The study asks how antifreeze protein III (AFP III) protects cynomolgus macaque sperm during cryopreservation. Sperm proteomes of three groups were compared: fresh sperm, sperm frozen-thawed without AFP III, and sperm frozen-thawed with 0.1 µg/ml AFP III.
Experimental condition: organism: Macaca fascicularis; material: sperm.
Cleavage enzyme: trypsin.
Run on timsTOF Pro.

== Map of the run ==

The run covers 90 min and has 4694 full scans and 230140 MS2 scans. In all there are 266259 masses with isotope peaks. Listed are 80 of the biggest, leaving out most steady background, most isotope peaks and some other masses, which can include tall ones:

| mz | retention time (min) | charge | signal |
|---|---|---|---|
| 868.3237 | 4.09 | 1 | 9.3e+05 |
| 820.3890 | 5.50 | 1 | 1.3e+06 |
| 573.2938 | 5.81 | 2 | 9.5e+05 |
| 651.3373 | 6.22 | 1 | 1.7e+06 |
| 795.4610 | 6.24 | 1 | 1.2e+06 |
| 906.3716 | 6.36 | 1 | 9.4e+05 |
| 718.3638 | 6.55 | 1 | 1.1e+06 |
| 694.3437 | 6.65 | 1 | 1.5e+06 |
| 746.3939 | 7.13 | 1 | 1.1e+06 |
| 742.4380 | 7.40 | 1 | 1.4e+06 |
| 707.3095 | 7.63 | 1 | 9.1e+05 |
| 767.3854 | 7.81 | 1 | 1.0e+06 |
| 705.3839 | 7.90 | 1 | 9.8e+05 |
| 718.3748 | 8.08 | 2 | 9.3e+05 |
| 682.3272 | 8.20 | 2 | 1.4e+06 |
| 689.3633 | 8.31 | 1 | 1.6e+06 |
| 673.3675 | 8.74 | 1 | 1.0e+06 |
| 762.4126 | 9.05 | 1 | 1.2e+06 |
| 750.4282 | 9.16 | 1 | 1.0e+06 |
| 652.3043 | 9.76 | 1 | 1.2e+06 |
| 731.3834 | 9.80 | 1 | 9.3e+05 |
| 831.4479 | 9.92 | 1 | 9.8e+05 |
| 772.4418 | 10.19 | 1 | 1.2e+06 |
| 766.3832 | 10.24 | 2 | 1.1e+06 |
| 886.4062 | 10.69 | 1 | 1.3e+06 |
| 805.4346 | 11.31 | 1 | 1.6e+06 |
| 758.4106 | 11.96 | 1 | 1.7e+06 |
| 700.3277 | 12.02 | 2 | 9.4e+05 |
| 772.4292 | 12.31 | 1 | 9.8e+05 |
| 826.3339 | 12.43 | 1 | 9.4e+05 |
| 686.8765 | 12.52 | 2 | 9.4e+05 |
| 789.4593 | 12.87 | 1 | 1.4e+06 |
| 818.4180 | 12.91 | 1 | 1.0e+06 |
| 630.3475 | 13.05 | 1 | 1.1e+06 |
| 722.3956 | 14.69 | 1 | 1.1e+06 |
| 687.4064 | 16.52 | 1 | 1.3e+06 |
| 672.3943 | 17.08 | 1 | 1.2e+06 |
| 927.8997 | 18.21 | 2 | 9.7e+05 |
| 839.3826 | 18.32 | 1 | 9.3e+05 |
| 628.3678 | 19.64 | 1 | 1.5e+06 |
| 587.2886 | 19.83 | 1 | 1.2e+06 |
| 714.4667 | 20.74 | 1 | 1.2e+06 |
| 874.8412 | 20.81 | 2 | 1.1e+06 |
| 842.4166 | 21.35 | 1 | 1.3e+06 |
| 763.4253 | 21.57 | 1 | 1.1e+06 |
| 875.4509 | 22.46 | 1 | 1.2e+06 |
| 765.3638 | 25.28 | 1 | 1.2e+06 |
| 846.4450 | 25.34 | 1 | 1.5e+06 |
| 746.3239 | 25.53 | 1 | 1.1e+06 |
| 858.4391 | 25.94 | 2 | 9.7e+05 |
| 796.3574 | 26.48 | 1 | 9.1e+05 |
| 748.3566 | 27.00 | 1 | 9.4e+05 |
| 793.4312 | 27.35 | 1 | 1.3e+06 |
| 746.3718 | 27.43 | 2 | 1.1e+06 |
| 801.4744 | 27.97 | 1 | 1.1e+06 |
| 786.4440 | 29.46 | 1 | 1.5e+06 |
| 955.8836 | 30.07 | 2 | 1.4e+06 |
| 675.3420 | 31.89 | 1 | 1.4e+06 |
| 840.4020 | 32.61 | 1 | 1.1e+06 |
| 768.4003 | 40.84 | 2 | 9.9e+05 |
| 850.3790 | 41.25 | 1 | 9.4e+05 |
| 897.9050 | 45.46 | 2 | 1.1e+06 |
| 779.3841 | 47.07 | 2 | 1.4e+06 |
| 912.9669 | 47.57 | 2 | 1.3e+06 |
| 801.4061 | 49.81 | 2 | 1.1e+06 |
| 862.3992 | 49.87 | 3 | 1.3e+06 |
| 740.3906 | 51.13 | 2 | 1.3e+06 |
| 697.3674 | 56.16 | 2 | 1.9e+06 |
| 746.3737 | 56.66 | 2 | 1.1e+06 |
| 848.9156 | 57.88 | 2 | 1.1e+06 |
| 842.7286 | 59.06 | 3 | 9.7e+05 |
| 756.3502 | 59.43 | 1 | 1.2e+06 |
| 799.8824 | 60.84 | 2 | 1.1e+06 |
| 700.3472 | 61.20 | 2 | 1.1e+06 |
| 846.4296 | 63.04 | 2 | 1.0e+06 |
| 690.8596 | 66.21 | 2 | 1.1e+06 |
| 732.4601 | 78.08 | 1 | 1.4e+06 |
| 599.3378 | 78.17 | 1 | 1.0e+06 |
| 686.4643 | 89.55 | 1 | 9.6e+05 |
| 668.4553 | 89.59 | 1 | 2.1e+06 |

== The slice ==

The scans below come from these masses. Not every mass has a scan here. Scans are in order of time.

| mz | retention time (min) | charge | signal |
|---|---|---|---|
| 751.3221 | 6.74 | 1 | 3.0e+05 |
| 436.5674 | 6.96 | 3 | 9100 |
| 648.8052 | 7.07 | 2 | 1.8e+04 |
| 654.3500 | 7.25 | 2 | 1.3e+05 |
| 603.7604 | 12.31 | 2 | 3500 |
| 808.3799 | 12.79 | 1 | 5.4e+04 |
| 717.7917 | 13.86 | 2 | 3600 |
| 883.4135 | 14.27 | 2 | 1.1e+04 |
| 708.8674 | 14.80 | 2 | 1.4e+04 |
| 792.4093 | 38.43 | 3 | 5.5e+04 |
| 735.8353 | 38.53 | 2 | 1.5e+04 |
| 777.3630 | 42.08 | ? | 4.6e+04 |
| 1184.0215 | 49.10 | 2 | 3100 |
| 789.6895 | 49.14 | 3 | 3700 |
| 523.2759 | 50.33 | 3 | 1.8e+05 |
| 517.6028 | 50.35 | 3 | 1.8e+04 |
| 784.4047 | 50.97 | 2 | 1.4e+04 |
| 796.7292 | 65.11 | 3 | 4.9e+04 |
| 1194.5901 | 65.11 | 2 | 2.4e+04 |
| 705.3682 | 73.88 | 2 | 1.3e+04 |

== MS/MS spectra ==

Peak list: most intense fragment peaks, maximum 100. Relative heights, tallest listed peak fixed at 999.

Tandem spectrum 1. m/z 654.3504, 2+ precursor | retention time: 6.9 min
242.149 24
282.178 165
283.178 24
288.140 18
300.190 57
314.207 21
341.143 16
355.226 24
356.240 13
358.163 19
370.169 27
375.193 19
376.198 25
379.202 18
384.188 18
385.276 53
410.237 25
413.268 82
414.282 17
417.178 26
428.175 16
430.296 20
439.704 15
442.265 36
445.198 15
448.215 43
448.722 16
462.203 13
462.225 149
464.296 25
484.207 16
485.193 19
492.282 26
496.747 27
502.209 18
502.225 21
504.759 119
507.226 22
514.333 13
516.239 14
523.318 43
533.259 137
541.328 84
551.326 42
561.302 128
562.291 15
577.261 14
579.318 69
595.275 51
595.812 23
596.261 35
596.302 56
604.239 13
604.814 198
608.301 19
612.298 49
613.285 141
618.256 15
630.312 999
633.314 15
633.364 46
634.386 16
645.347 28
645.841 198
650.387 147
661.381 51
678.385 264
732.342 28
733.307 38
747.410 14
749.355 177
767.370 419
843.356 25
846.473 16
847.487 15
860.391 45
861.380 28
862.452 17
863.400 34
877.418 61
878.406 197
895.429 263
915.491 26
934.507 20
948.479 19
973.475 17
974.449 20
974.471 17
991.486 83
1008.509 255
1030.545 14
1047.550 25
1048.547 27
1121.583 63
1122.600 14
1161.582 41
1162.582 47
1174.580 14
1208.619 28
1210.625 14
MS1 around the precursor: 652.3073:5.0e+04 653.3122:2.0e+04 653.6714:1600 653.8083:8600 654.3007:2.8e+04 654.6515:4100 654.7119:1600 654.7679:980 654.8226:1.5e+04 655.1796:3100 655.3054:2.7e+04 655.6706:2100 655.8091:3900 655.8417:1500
Explained peaks: 375.193 y3; 462.225 y4; 533.259 y5; 630.312 y6; 767.370 y7; 384.188 y7²⁺; 895.429 y8; 448.215 y8²⁺; 1008.509 y9; 504.759 y9²⁺; 1121.583 y10; 561.302 y10²⁺; 1208.619 y11; 604.814 y11²⁺; 300.190 b3; 413.268 b4; 541.328 b5; 678.385 b6; 846.473 b8; 1047.550 b10; 1161.582 b11; 358.163 y3-NH3; 445.198 y4-NH3; 516.239 y5-NH3; 612.298 y6-H2O; 613.285 y6-NH3; 749.355 y7-H2O; 877.418 y8-H2O; 878.406 y8-NH3; 439.704 y8-NH3²⁺; 991.486 y9-NH3; 595.812 y11-H2O²⁺; 596.302 y11-NH3²⁺; 282.178 b3-H2O; 523.318 b5-H2O; 915.491 b9-H2O; 385.276 a4; 650.387 a6; 645.347 parent-H2O²⁺; 645.841 parent-NH3²⁺; 242.149 int(LQ); 370.169 int(PASN); 379.202 int(LQH); 484.207 int(PASNN); 1048.547 b10 iso1; 1162.582 b11 iso1
Putative peptide: VSILQHPASNNK [almost certain, 99%]

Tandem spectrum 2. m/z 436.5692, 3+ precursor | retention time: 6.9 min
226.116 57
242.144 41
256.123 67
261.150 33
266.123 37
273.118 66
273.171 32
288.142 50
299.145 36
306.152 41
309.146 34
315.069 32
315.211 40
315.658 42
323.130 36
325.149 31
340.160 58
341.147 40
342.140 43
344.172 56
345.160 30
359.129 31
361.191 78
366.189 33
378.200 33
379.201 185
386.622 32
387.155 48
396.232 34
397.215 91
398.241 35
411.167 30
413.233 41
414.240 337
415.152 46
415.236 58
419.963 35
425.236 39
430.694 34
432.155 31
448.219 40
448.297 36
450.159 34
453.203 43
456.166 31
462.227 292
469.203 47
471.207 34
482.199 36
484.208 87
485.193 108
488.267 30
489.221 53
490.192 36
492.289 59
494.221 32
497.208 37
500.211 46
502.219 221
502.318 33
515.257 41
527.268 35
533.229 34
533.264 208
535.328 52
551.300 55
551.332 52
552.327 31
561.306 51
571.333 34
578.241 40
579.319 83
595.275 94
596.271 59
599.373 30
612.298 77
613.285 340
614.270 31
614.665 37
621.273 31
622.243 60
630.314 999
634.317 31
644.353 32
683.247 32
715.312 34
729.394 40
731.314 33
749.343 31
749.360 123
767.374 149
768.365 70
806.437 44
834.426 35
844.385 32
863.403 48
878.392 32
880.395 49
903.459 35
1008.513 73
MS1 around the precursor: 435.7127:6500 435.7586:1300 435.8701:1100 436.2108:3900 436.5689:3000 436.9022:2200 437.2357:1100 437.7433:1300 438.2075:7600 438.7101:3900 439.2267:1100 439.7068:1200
Same neutral mass as scan 1, in a different charge state and at about the same time. Recurring here: that scan's y4, y5, y6, y7, y8²⁺, y9 and y10²⁺.
Explained peaks: 462.227 y4; 533.264 y5; 630.314 y6; 315.658 y6²⁺; 767.374 y7; 448.219 y8²⁺; 1008.513 y9; 561.306 y10²⁺; 515.257 y5-H2O; 613.285 y6-NH3; 749.360 y7-H2O; 273.118 int(ASN); 306.152 int(HPA); 484.208 int(PASNN); 492.289 int(ILQH)
Putative peptide: VSILQHPASNNK [almost certain, 99%]

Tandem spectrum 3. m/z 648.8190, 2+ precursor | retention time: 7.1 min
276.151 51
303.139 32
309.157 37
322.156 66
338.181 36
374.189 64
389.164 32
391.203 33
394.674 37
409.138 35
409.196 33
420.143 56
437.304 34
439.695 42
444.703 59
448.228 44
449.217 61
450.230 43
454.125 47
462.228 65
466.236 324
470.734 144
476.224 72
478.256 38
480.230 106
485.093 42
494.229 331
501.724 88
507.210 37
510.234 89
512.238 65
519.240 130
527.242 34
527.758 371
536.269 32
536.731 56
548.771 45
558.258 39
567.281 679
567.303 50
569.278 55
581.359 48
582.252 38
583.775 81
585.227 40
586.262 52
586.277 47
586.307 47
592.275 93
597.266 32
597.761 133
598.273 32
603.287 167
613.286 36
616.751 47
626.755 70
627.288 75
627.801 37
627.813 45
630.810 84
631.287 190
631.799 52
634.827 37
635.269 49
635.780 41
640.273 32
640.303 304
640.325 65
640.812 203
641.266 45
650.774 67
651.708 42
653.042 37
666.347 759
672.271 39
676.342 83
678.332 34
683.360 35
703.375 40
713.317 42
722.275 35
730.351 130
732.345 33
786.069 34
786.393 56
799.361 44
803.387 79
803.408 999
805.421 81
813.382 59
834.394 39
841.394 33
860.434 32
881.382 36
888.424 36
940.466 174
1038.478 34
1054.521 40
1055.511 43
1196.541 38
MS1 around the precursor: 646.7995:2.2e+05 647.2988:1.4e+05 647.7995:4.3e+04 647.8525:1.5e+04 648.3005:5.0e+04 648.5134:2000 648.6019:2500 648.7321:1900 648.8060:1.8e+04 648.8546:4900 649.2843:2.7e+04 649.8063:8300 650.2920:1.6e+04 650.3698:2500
Explained peaks: 338.181 y2; 567.281 y5; 666.347 y6; 803.408 y7; 940.466 y8; 470.734 y8²⁺; 1054.521 y9; 527.758 y9²⁺; 592.275 y10²⁺; 494.229 b4; 631.287 b5; 730.351 b6; 409.196 b7²⁺; 888.424 b8; 480.230 b9²⁺; 391.203 y3-H2O; 786.393 y7-NH3; 462.228 y8-NH3²⁺; 519.240 y9-NH3²⁺; 476.224 b4-H2O; 613.286 b5-H2O; 713.317 b6-NH3; 799.361 b7-H2O; 466.236 a4; 640.303 parent-NH3²⁺; 374.189 int(HHV); 389.164 int(NHH)
Putative peptide: LENHHVSAAYR [almost certain, 99%]

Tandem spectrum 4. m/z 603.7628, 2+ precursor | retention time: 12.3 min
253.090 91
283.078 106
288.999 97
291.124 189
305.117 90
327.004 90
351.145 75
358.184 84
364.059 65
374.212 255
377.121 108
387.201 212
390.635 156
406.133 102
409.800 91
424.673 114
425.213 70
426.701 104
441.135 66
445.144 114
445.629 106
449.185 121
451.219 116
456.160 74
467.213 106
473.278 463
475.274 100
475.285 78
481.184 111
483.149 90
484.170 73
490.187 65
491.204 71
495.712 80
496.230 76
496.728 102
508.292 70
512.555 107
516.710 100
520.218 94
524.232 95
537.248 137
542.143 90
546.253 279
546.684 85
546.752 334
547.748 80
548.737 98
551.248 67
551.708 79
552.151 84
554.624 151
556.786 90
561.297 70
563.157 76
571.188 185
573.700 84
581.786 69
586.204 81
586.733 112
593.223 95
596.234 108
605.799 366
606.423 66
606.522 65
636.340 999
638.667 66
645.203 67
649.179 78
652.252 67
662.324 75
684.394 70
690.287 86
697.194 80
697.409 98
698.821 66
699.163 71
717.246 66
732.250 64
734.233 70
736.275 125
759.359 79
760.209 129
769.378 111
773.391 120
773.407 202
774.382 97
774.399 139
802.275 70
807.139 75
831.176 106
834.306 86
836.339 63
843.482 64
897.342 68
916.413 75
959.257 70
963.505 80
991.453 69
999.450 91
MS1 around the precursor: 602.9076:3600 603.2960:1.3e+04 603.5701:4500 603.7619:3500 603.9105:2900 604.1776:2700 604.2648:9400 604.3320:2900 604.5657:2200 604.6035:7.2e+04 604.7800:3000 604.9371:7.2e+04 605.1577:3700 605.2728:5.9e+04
Explained peaks: 374.212 y4; 473.278 y5; 636.340 y6; 773.407 y7; 387.201 y7²⁺; 467.213 y8²⁺; 546.253 y10²⁺; 571.188 b5; 516.710 b10²⁺; 916.413 y8-NH3; 537.248 y10-H2O²⁺; 456.160 int(TGC[+57.0215]H); 546.752 y10²⁺ iso1
Putative peptide: DTGC[+57.0215]HYVGAAR [almost certain, 99%]

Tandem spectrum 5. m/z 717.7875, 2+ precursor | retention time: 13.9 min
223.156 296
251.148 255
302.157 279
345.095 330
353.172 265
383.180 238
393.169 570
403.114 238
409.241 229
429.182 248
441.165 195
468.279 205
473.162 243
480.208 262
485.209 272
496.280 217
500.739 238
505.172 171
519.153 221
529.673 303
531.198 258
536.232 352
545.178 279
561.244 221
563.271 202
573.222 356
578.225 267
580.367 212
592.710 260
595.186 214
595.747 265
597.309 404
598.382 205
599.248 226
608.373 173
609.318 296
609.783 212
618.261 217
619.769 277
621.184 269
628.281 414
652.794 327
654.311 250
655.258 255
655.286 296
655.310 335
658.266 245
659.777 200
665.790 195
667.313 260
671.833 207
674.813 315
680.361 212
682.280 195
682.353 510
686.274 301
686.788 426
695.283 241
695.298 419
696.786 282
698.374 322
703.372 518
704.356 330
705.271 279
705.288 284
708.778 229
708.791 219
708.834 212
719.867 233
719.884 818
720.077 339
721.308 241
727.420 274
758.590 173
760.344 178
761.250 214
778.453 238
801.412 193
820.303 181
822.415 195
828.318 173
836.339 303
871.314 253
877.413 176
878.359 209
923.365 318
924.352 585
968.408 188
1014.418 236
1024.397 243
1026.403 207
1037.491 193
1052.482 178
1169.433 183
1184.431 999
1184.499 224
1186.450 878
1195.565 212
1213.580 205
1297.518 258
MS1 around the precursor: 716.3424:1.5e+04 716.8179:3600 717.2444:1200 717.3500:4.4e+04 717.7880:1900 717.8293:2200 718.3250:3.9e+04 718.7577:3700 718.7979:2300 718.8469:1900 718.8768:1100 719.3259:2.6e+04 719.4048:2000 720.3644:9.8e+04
Explained peaks: 721.308 y5; 836.339 y6; 923.365 y7; 1024.397 y8; 1184.431 y9; 592.710 y9²⁺; 1297.518 y10; 251.148 b2; 599.248 b5; 828.318 b7; 1014.418 b8; 573.222 b9²⁺; 393.169 b3-H2O; 223.156 a2; 383.180 a3; 708.791 parent-H2O²⁺
Putative peptide: HIC[+57.0215]TSDNWMDR [almost certain, 99%]

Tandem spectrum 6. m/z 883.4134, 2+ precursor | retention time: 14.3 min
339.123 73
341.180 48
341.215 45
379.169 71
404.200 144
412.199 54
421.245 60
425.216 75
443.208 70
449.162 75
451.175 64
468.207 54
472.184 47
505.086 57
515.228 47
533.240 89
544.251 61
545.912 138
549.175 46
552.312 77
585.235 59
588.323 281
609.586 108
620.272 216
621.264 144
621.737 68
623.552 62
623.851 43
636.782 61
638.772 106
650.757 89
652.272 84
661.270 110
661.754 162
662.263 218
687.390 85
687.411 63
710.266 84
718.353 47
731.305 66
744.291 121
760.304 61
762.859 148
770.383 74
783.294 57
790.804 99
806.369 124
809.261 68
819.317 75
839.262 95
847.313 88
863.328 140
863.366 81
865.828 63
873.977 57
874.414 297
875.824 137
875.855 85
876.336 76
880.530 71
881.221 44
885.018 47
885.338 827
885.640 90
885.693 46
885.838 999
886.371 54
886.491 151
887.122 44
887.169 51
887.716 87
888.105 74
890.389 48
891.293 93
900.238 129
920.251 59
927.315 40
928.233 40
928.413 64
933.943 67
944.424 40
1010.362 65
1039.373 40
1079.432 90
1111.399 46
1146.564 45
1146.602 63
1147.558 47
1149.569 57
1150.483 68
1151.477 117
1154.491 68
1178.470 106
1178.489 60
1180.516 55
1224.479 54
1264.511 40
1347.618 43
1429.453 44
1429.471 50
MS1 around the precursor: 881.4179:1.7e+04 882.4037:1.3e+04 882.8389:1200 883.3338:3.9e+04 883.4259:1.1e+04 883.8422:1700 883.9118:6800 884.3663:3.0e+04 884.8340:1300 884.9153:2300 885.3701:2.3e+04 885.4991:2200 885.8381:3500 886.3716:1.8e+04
Explained peaks: 588.323 y6; 687.411 y7; 1146.564 y11; 762.859 y15²⁺; 806.369 y16²⁺; 533.240 b6; 620.272 b7; 1079.432 b11; 1178.489 b12; 515.228 b6-H2O; 874.414 parent-H2O²⁺; 1147.558 y11 iso1
Putative peptide: GPSGPHSPAC[+57.0215]MVPAATTK [highly likely, 90%]

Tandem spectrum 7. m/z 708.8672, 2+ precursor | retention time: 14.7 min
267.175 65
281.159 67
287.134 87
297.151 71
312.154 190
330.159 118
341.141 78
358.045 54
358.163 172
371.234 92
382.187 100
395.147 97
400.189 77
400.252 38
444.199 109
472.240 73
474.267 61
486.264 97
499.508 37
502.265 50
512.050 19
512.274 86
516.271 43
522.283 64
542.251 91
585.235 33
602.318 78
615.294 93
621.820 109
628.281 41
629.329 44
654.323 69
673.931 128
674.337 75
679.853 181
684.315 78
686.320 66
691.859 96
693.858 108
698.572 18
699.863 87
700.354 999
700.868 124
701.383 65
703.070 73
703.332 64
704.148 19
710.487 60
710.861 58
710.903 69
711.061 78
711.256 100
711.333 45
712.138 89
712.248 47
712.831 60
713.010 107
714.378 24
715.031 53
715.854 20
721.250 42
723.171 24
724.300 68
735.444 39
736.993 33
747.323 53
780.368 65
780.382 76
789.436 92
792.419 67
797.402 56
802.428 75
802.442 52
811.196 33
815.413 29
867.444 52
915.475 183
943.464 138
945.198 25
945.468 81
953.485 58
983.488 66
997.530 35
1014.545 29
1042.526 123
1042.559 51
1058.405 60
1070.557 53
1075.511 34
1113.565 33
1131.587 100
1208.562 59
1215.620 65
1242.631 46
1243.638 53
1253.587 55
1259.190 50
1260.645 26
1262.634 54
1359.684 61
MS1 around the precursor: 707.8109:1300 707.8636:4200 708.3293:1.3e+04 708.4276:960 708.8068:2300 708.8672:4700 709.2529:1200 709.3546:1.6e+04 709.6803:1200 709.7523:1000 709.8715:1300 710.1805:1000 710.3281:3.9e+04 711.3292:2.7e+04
Explained peaks: 474.267 y4; 602.318 y5; 802.442 y7; 1131.587 y10; 1260.645 y11; 486.264 b4; 815.413 b7; 472.240 b8²⁺; 1042.559 b9; 1242.631 b11; 621.820 b11²⁺; 287.134 y2-NH3; 1243.638 y11-NH3; 797.402 b7-H2O; 371.234 a3; 699.863 parent-H2O²⁺; 700.354 parent-NH3²⁺
Putative peptide: RELSESLQVAER [almost certain, 99%]

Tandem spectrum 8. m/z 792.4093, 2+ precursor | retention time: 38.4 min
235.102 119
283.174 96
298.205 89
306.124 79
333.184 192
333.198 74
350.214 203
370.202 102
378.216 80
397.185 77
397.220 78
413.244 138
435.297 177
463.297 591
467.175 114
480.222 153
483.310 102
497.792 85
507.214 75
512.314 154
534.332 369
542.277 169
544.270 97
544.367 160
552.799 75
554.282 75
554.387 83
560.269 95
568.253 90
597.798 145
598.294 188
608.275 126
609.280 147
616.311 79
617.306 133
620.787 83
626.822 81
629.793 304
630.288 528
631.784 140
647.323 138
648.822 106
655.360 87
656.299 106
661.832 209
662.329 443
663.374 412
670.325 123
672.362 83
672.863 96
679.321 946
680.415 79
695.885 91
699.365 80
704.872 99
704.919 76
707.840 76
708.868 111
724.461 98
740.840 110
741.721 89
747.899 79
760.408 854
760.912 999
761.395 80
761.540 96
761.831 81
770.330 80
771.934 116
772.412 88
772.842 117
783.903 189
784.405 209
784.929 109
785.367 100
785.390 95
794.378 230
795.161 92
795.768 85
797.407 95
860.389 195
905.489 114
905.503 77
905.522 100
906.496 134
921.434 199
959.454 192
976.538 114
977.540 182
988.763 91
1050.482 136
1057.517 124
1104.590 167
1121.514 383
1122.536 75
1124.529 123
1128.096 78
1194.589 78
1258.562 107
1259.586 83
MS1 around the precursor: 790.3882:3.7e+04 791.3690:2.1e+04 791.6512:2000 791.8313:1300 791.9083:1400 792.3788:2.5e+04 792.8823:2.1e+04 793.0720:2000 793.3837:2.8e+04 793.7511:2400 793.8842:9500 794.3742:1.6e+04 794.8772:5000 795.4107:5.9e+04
Explained peaks: 333.184 y2; 480.222 y3; 608.275 y4; 679.321 y5; 921.434 y7; 1050.482 y8; 1121.514 y9; 1258.562 y10; 629.793 y10²⁺; 463.297 b4; 534.332 b5; 663.374 b6; 905.503 b8; 976.538 b9; 1104.590 b10; 552.799 b10²⁺; 1057.517 y9-CH4SO; 620.787 y10-H2O²⁺; 670.325 y11-H2O²⁺; 617.306 b11-H2O²⁺; 760.408 parent-CH4SO²⁺; 783.903 parent-NH3²⁺; 350.214 int(IVH); 760.912 parent-CH4SO²⁺ iso1; 784.405 parent-NH3²⁺ iso1
Putative peptide: LIVHAEELAQM[+15.9949]WK [almost certain, 99%]

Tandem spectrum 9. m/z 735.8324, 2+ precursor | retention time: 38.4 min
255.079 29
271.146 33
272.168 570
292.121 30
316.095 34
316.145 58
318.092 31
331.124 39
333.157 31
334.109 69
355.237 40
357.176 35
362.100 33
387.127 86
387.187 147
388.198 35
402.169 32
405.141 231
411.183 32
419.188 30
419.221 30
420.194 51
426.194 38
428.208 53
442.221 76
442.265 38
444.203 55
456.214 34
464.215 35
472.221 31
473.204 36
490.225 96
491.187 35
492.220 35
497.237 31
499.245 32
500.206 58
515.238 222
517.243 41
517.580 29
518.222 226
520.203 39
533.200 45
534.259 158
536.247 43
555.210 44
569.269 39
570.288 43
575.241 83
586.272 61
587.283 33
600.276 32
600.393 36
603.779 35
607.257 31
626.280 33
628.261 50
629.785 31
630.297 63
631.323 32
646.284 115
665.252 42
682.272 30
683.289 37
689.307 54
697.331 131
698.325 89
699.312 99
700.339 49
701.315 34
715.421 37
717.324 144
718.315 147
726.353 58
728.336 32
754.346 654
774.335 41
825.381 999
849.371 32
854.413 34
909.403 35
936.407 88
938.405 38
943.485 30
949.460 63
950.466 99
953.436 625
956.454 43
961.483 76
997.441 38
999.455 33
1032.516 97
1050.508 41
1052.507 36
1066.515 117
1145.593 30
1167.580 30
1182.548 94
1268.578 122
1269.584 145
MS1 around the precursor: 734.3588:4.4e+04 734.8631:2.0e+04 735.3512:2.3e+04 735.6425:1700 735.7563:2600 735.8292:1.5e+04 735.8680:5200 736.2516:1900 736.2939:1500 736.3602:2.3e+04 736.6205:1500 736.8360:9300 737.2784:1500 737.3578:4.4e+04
Explained peaks: 272.168 y2; 387.187 y3; 534.259 y4; 697.331 y5; 754.346 y6; 825.381 y7; 953.436 y8; 1066.515 y9; 1268.578 y11; 405.141 b4; 518.222 b5; 646.284 b6; 717.324 b7; 774.335 b8; 517.243 y4-NH3; 936.407 y8-NH3; 626.280 y11-NH3²⁺; 387.127 b4-H2O; 500.206 b5-H2O; 628.261 b6-H2O; 699.312 b7-H2O; 490.225 a5; 316.145 int(SDL); 357.176 int(DLQ); 428.208 int(DLQA); 444.203 int(SDLQ); 1269.584 y11 iso1
Putative peptide: AMSDLQAGYFDPR [almost certain, 99%]

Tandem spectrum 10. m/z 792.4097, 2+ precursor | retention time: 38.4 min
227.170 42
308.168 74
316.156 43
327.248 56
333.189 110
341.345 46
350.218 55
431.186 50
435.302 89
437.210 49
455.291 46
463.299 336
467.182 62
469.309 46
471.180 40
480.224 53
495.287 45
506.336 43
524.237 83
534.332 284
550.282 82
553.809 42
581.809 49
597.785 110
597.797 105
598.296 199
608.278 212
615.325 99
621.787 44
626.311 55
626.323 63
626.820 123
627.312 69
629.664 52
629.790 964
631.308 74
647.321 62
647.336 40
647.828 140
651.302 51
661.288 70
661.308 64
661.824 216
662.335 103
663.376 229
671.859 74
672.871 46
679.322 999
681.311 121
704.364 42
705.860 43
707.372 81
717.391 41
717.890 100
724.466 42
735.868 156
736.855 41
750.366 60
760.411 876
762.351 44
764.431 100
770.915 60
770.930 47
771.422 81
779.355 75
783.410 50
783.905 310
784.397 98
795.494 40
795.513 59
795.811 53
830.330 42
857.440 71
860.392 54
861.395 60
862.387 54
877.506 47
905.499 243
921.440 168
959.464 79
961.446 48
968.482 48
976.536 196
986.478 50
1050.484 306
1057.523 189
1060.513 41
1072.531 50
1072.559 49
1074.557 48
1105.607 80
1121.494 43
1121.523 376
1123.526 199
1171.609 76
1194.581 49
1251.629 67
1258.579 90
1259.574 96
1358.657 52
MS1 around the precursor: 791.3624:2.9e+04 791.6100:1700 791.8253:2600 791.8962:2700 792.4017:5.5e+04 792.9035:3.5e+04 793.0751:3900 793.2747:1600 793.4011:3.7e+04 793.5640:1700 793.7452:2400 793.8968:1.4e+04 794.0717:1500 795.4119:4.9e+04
Same precursor as scan 8 and at about the same time. Shared peaks include scan 8's y3, y4, y5, y7, y8, y9, y10 and y10²⁺.
Explained peaks: 333.189 y2; 480.224 y3; 608.278 y4; 679.322 y5; 921.440 y7; 1050.484 y8; 1121.523 y9; 1258.579 y10; 629.790 y10²⁺; 735.868 y12²⁺; 227.170 b2; 463.299 b4; 534.332 b5; 663.376 b6; 905.499 b8; 976.536 b9; 1251.629 b11; 626.323 b11²⁺; 857.440 y7-CH4SO; 1057.523 y9-CH4SO; 1194.581 y10-CH4SO; 597.797 y10-CH4SO²⁺; 435.302 a4; 877.506 a8; 760.411 parent-CH4SO²⁺; 783.410 parent-H2O²⁺; 308.168 int(VHA); 350.218 int(IVH); 437.210 int(VHAE); 467.182 int(HAEE); 1259.574 y10 iso1
Putative peptide: LIVHAEELAQM[+15.9949]WK [almost certain, 99%]

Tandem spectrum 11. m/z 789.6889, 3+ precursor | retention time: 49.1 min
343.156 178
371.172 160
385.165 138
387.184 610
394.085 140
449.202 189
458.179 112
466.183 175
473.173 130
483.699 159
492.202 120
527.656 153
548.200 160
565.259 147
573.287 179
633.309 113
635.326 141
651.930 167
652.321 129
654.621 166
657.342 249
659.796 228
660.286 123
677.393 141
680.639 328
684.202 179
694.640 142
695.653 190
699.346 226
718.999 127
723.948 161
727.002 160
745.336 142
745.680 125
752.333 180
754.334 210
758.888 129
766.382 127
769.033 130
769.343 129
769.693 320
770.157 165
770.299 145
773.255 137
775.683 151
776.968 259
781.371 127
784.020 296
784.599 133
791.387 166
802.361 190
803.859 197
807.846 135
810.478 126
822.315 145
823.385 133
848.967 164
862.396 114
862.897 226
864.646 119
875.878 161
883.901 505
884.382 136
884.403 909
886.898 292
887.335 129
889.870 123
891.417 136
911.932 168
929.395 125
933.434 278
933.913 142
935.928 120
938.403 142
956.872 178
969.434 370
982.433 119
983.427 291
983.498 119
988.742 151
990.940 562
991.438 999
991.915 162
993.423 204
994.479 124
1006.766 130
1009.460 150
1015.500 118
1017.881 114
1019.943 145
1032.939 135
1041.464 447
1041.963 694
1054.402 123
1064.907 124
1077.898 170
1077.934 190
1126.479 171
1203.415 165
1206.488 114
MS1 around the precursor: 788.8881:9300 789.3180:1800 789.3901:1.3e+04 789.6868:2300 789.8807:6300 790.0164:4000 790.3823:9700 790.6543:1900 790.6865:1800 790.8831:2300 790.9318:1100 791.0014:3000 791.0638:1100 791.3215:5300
Explained peaks: 633.309 y6; 745.336 y13²⁺; 802.361 y14²⁺; 883.901 y15²⁺; 933.434 y16²⁺; 990.940 y17²⁺; 1041.464 y18²⁺; 694.640 y18³⁺; 387.184 b4; 982.433 y17-NH3²⁺; 1009.460 y18-CH4SO²⁺; 1032.939 y18-NH3²⁺; 784.020 parent-NH3³⁺; 884.403 y15²⁺ iso1; 991.438 y17²⁺ iso1; 1041.963 y18²⁺ iso1
Putative peptide: DGLTDVYNKIHM[+15.9949]GNC[+57.0215]AENTAK [highly likely, 90%]

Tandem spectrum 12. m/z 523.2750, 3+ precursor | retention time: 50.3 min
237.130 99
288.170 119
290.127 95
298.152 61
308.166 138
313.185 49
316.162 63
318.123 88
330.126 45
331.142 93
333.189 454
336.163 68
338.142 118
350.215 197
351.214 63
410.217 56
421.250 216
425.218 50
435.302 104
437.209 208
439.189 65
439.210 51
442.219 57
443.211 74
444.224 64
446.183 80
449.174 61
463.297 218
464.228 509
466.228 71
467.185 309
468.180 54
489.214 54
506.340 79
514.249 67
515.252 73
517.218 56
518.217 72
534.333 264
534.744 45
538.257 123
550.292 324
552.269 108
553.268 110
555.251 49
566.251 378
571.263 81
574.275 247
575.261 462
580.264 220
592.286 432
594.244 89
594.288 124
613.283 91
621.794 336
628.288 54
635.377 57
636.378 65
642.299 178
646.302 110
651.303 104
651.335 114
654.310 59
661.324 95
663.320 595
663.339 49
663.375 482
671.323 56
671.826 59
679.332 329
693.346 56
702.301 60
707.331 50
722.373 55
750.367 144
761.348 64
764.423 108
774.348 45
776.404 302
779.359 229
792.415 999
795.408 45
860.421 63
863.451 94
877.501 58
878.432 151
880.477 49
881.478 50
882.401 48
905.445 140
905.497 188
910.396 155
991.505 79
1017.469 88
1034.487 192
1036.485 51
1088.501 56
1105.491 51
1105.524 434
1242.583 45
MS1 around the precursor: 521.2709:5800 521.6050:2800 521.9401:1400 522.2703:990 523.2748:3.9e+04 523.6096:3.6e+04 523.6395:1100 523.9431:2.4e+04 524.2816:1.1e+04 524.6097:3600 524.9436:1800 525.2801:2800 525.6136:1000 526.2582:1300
Relative to scan 8, the neutral mass is about 16.00 Da lighter. Shared peaks include that scan's b4, b5, b6, b8 and y2. Shifted by that mass: scan 8's y3 to 464.228, y4 to 592.286, y5 to 663.320, y7 to 905.445, y8 to 1034.487.
Explained peaks: 333.189 y2; 464.228 y3; 592.286 y4; 663.320 y5; 776.404 y6; 905.445 y7; 1034.487 y8; 1105.524 y9; 553.268 y9²⁺; 1242.583 y10; 621.794 y10²⁺; 671.323 y11²⁺; 463.297 b4; 534.333 b5; 663.375 b6; 792.415 b7; 905.497 b8; 316.162 y2-NH3; 574.275 y4-H2O; 575.261 y4-NH3; 646.302 y5-NH3; 444.224 y7-H2O²⁺; 1017.469 y8-NH3; 1088.501 y9-NH3; 613.283 y10-NH3²⁺; 435.302 a4; 506.340 a5; 635.377 a6; 764.423 a7; 877.501 a8; 237.130 int(VH); 290.127 int(MW-CO); 308.166 int(VHA); 313.185 int(LAQ); 318.123 int(MW); 330.126 int(AEE); 331.142 int(AQM); 338.142 int(HAE); 350.215 int(IVH); 421.250 int(IVHA); 437.209 int(VHAE); 443.211 int(AEEL); 446.183 int(QMW); 467.185 int(HAEE); 517.218 int(AQMW); 671.826 y11²⁺ iso1
Putative peptide: LIVHAEELAQMWK [almost certain, 99%]

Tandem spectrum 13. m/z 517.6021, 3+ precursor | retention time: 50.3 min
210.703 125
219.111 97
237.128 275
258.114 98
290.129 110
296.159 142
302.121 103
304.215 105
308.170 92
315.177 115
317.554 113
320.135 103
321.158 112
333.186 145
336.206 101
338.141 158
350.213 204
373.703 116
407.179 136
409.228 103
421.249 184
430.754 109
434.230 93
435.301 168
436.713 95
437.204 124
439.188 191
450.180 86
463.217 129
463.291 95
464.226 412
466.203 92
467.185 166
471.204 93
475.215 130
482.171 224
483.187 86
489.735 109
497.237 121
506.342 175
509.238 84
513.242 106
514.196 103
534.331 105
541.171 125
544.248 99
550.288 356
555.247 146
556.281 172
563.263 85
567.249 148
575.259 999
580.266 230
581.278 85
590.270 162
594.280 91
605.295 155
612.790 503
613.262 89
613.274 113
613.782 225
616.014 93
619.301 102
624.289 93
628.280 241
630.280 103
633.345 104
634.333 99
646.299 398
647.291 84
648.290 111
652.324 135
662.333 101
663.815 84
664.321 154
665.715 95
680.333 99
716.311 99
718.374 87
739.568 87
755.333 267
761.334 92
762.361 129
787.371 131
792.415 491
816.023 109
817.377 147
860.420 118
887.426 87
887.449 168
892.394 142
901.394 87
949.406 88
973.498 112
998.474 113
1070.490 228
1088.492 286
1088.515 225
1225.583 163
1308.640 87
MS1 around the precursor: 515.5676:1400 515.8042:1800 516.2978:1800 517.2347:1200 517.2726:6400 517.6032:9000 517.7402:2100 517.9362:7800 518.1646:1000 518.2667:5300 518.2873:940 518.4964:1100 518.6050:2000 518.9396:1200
Against scan 12, the neutral mass is about 17.02 Da lighter. Recurring here: that scan's b4, b5, b7, y2 and y3. Shifted by that mass, divided by the ion's charge: scan 12's y4 to 575.259, y5 to 646.299, y9 to 1088.515, y10 to 1225.583, y10²⁺ to 613.274.
Explained peaks: 333.186 y2; 464.226 y3; 575.259 y4; 646.299 y5; 509.238 y8²⁺; 1088.515 y9; 1225.583 y10; 613.274 y10²⁺; 463.291 b4; 534.331 b5; 792.415 b7; 315.177 y2-H2O; 1070.490 y9-H2O; 435.301 a4; 506.342 a5; 296.159 int(LAQ[-17.0265]); 308.170 int(VHA); 320.135 int(HAE-H2O); 338.141 int(HAE); 350.213 int(IVH); 421.249 int(IVHA); 467.185 int(HAEE)
Putative peptide: LIVHAEELAQ[-17.0265]MWK [more likely than not, 75%]

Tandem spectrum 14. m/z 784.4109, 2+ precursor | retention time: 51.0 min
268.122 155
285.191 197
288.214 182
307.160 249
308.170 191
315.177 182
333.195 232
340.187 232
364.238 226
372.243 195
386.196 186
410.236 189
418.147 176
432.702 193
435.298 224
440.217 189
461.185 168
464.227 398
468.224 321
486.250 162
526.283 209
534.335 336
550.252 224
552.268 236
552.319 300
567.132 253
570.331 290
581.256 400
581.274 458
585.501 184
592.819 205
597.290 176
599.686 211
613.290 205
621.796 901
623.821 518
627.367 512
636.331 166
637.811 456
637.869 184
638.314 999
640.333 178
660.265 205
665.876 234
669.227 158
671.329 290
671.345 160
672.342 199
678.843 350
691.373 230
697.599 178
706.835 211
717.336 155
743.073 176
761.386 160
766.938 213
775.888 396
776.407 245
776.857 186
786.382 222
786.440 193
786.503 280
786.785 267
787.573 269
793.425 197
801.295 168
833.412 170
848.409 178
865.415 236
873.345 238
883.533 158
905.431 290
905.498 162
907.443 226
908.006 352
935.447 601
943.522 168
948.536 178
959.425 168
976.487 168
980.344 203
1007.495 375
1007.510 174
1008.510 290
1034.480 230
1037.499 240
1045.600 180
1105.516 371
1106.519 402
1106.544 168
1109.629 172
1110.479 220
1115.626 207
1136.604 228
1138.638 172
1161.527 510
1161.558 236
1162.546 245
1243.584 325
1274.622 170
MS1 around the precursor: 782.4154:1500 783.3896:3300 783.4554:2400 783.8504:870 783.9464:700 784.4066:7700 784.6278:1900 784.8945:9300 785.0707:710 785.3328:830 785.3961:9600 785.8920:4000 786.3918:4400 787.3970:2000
The same neutral mass as scan 12, in a different charge state. Recurring here: scan 12's y2, y3, y6, y7, y8, y9, y10²⁺ and y11²⁺.
Explained peaks: 333.195 y2; 464.227 y3; 776.407 y6; 905.431 y7; 1034.480 y8; 1105.516 y9; 621.796 y10²⁺; 671.329 y11²⁺; 534.335 b5; 905.498 b8; 315.177 y2-H2O; 613.290 y10-NH3²⁺; 775.888 parent-NH3²⁺; 1106.519 y9 iso1
Putative peptide: LIVHAEELAQMWK [highly likely, 90%]

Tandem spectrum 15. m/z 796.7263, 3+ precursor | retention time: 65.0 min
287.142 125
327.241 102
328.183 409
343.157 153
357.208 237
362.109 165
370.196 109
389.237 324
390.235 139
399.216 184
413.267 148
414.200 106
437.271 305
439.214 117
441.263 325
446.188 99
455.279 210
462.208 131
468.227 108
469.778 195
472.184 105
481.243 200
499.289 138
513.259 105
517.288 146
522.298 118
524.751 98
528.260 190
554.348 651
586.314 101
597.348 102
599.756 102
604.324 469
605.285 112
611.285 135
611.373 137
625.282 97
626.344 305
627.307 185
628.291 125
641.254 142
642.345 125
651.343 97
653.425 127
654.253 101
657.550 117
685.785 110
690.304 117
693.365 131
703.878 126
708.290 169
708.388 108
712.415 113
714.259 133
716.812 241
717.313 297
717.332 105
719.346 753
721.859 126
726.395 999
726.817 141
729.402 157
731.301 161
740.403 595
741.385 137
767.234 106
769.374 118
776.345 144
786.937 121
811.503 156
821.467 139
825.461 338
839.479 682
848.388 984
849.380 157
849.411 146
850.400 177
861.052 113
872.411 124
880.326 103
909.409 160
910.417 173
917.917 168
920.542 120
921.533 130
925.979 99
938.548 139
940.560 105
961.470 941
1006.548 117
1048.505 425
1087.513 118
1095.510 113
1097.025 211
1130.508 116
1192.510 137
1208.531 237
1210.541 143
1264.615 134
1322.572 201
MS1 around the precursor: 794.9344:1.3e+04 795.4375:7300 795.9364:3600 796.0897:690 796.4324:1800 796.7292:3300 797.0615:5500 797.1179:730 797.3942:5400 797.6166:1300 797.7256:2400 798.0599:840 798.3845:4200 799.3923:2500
Explained peaks: 389.237 y3; 517.288 y4; 604.324 y5; 719.346 y6; 848.388 y7; 961.470 y8; 481.243 y8²⁺; 1048.505 y9; 524.751 y9²⁺; 1208.531 y10; 1322.572 y11; 917.917 y16²⁺; 1095.510 y19²⁺; 328.183 b3; 441.263 b4; 554.348 b5; 611.373 b6; 726.395 b7; 839.479 b8; 938.548 b9; 499.289 y4-H2O; 586.314 y5-H2O; 716.812 y12-H2O²⁺; 717.313 y12-NH3²⁺; 909.409 y16-NH3²⁺; 708.388 b7-H2O; 821.467 b8-H2O; 920.542 b9-H2O; 362.109 int(NC[+57.0215]S); 399.216 int(LLGD); 455.279 int(VELL)
Putative peptide: VVELLGDIVQNC[+57.0215]SLEDSQIEK [almost certain, 99%]

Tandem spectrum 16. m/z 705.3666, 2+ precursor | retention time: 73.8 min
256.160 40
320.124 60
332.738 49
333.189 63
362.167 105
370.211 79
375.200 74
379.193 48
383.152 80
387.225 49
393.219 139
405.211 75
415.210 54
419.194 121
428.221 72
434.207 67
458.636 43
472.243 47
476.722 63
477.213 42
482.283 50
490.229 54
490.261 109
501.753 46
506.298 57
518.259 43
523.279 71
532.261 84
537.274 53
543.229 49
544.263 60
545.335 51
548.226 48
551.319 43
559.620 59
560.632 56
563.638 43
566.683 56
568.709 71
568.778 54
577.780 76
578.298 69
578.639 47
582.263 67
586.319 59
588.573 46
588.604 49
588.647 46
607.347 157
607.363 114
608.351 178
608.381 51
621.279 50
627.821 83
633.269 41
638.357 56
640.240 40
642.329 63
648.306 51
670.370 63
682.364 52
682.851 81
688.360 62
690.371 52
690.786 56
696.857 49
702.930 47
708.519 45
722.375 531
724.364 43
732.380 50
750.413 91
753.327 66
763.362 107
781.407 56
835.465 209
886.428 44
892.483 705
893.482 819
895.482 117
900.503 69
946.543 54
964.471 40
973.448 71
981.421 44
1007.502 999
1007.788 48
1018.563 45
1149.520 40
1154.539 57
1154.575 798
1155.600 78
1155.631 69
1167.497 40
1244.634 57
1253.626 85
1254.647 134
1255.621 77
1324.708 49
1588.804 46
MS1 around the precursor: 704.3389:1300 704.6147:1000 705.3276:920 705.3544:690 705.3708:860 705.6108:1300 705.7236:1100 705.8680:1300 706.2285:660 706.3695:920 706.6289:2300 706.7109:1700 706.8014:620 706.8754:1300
Explained peaks: 393.219 y3; 506.298 y4; 607.363 y5; 722.375 y6; 835.465 y7; 892.483 y8; 1007.502 y9; 1154.575 y10; 577.780 y10²⁺; 1253.626 y11; 256.160 b3; 518.259 b5; 688.360 b7; 568.778 y10-H2O²⁺; 886.428 b9-H2O; 490.261 a5; 696.857 parent-NH3²⁺; 320.124 int(FDG); 362.167 int(VFD)
Putative peptide: GVVFDGLDTLFAR [almost certain, 99%]

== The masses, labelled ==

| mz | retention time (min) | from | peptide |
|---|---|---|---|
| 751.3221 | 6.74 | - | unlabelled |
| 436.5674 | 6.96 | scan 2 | VSILQHPASNNK |
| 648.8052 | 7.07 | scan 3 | LENHHVSAAYR |
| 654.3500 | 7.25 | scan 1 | VSILQHPASNNK |
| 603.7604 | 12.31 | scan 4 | DTGC[+57.0215]HYVGAAR |
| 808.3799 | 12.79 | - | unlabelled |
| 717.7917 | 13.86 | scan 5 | HIC[+57.0215]TSDNWMDR |
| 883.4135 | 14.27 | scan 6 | GPSGPHSPAC[+57.0215]MVPAATTK |
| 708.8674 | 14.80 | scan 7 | RELSESLQVAER |
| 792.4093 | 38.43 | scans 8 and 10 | LIVHAEELAQM[+15.9949]WK |
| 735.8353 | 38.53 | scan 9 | AMSDLQAGYFDPR |
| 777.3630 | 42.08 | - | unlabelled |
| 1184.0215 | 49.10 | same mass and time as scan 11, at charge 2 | DGLTDVYNKIHM[+15.9949]GNC[+57.0215]AENTAK |
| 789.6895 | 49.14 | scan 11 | DGLTDVYNKIHM[+15.9949]GNC[+57.0215]AENTAK |
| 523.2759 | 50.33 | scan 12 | LIVHAEELAQMWK |
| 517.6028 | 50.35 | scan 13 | LIVHAEELAQ[-17.0265]MWK (uncertain) |
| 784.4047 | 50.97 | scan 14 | LIVHAEELAQMWK |
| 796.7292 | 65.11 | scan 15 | VVELLGDIVQNC[+57.0215]SLEDSQIEK |
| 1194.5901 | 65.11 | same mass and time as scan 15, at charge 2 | VVELLGDIVQNC[+57.0215]SLEDSQIEK |
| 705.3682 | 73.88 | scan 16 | GVVFDGLDTLFAR |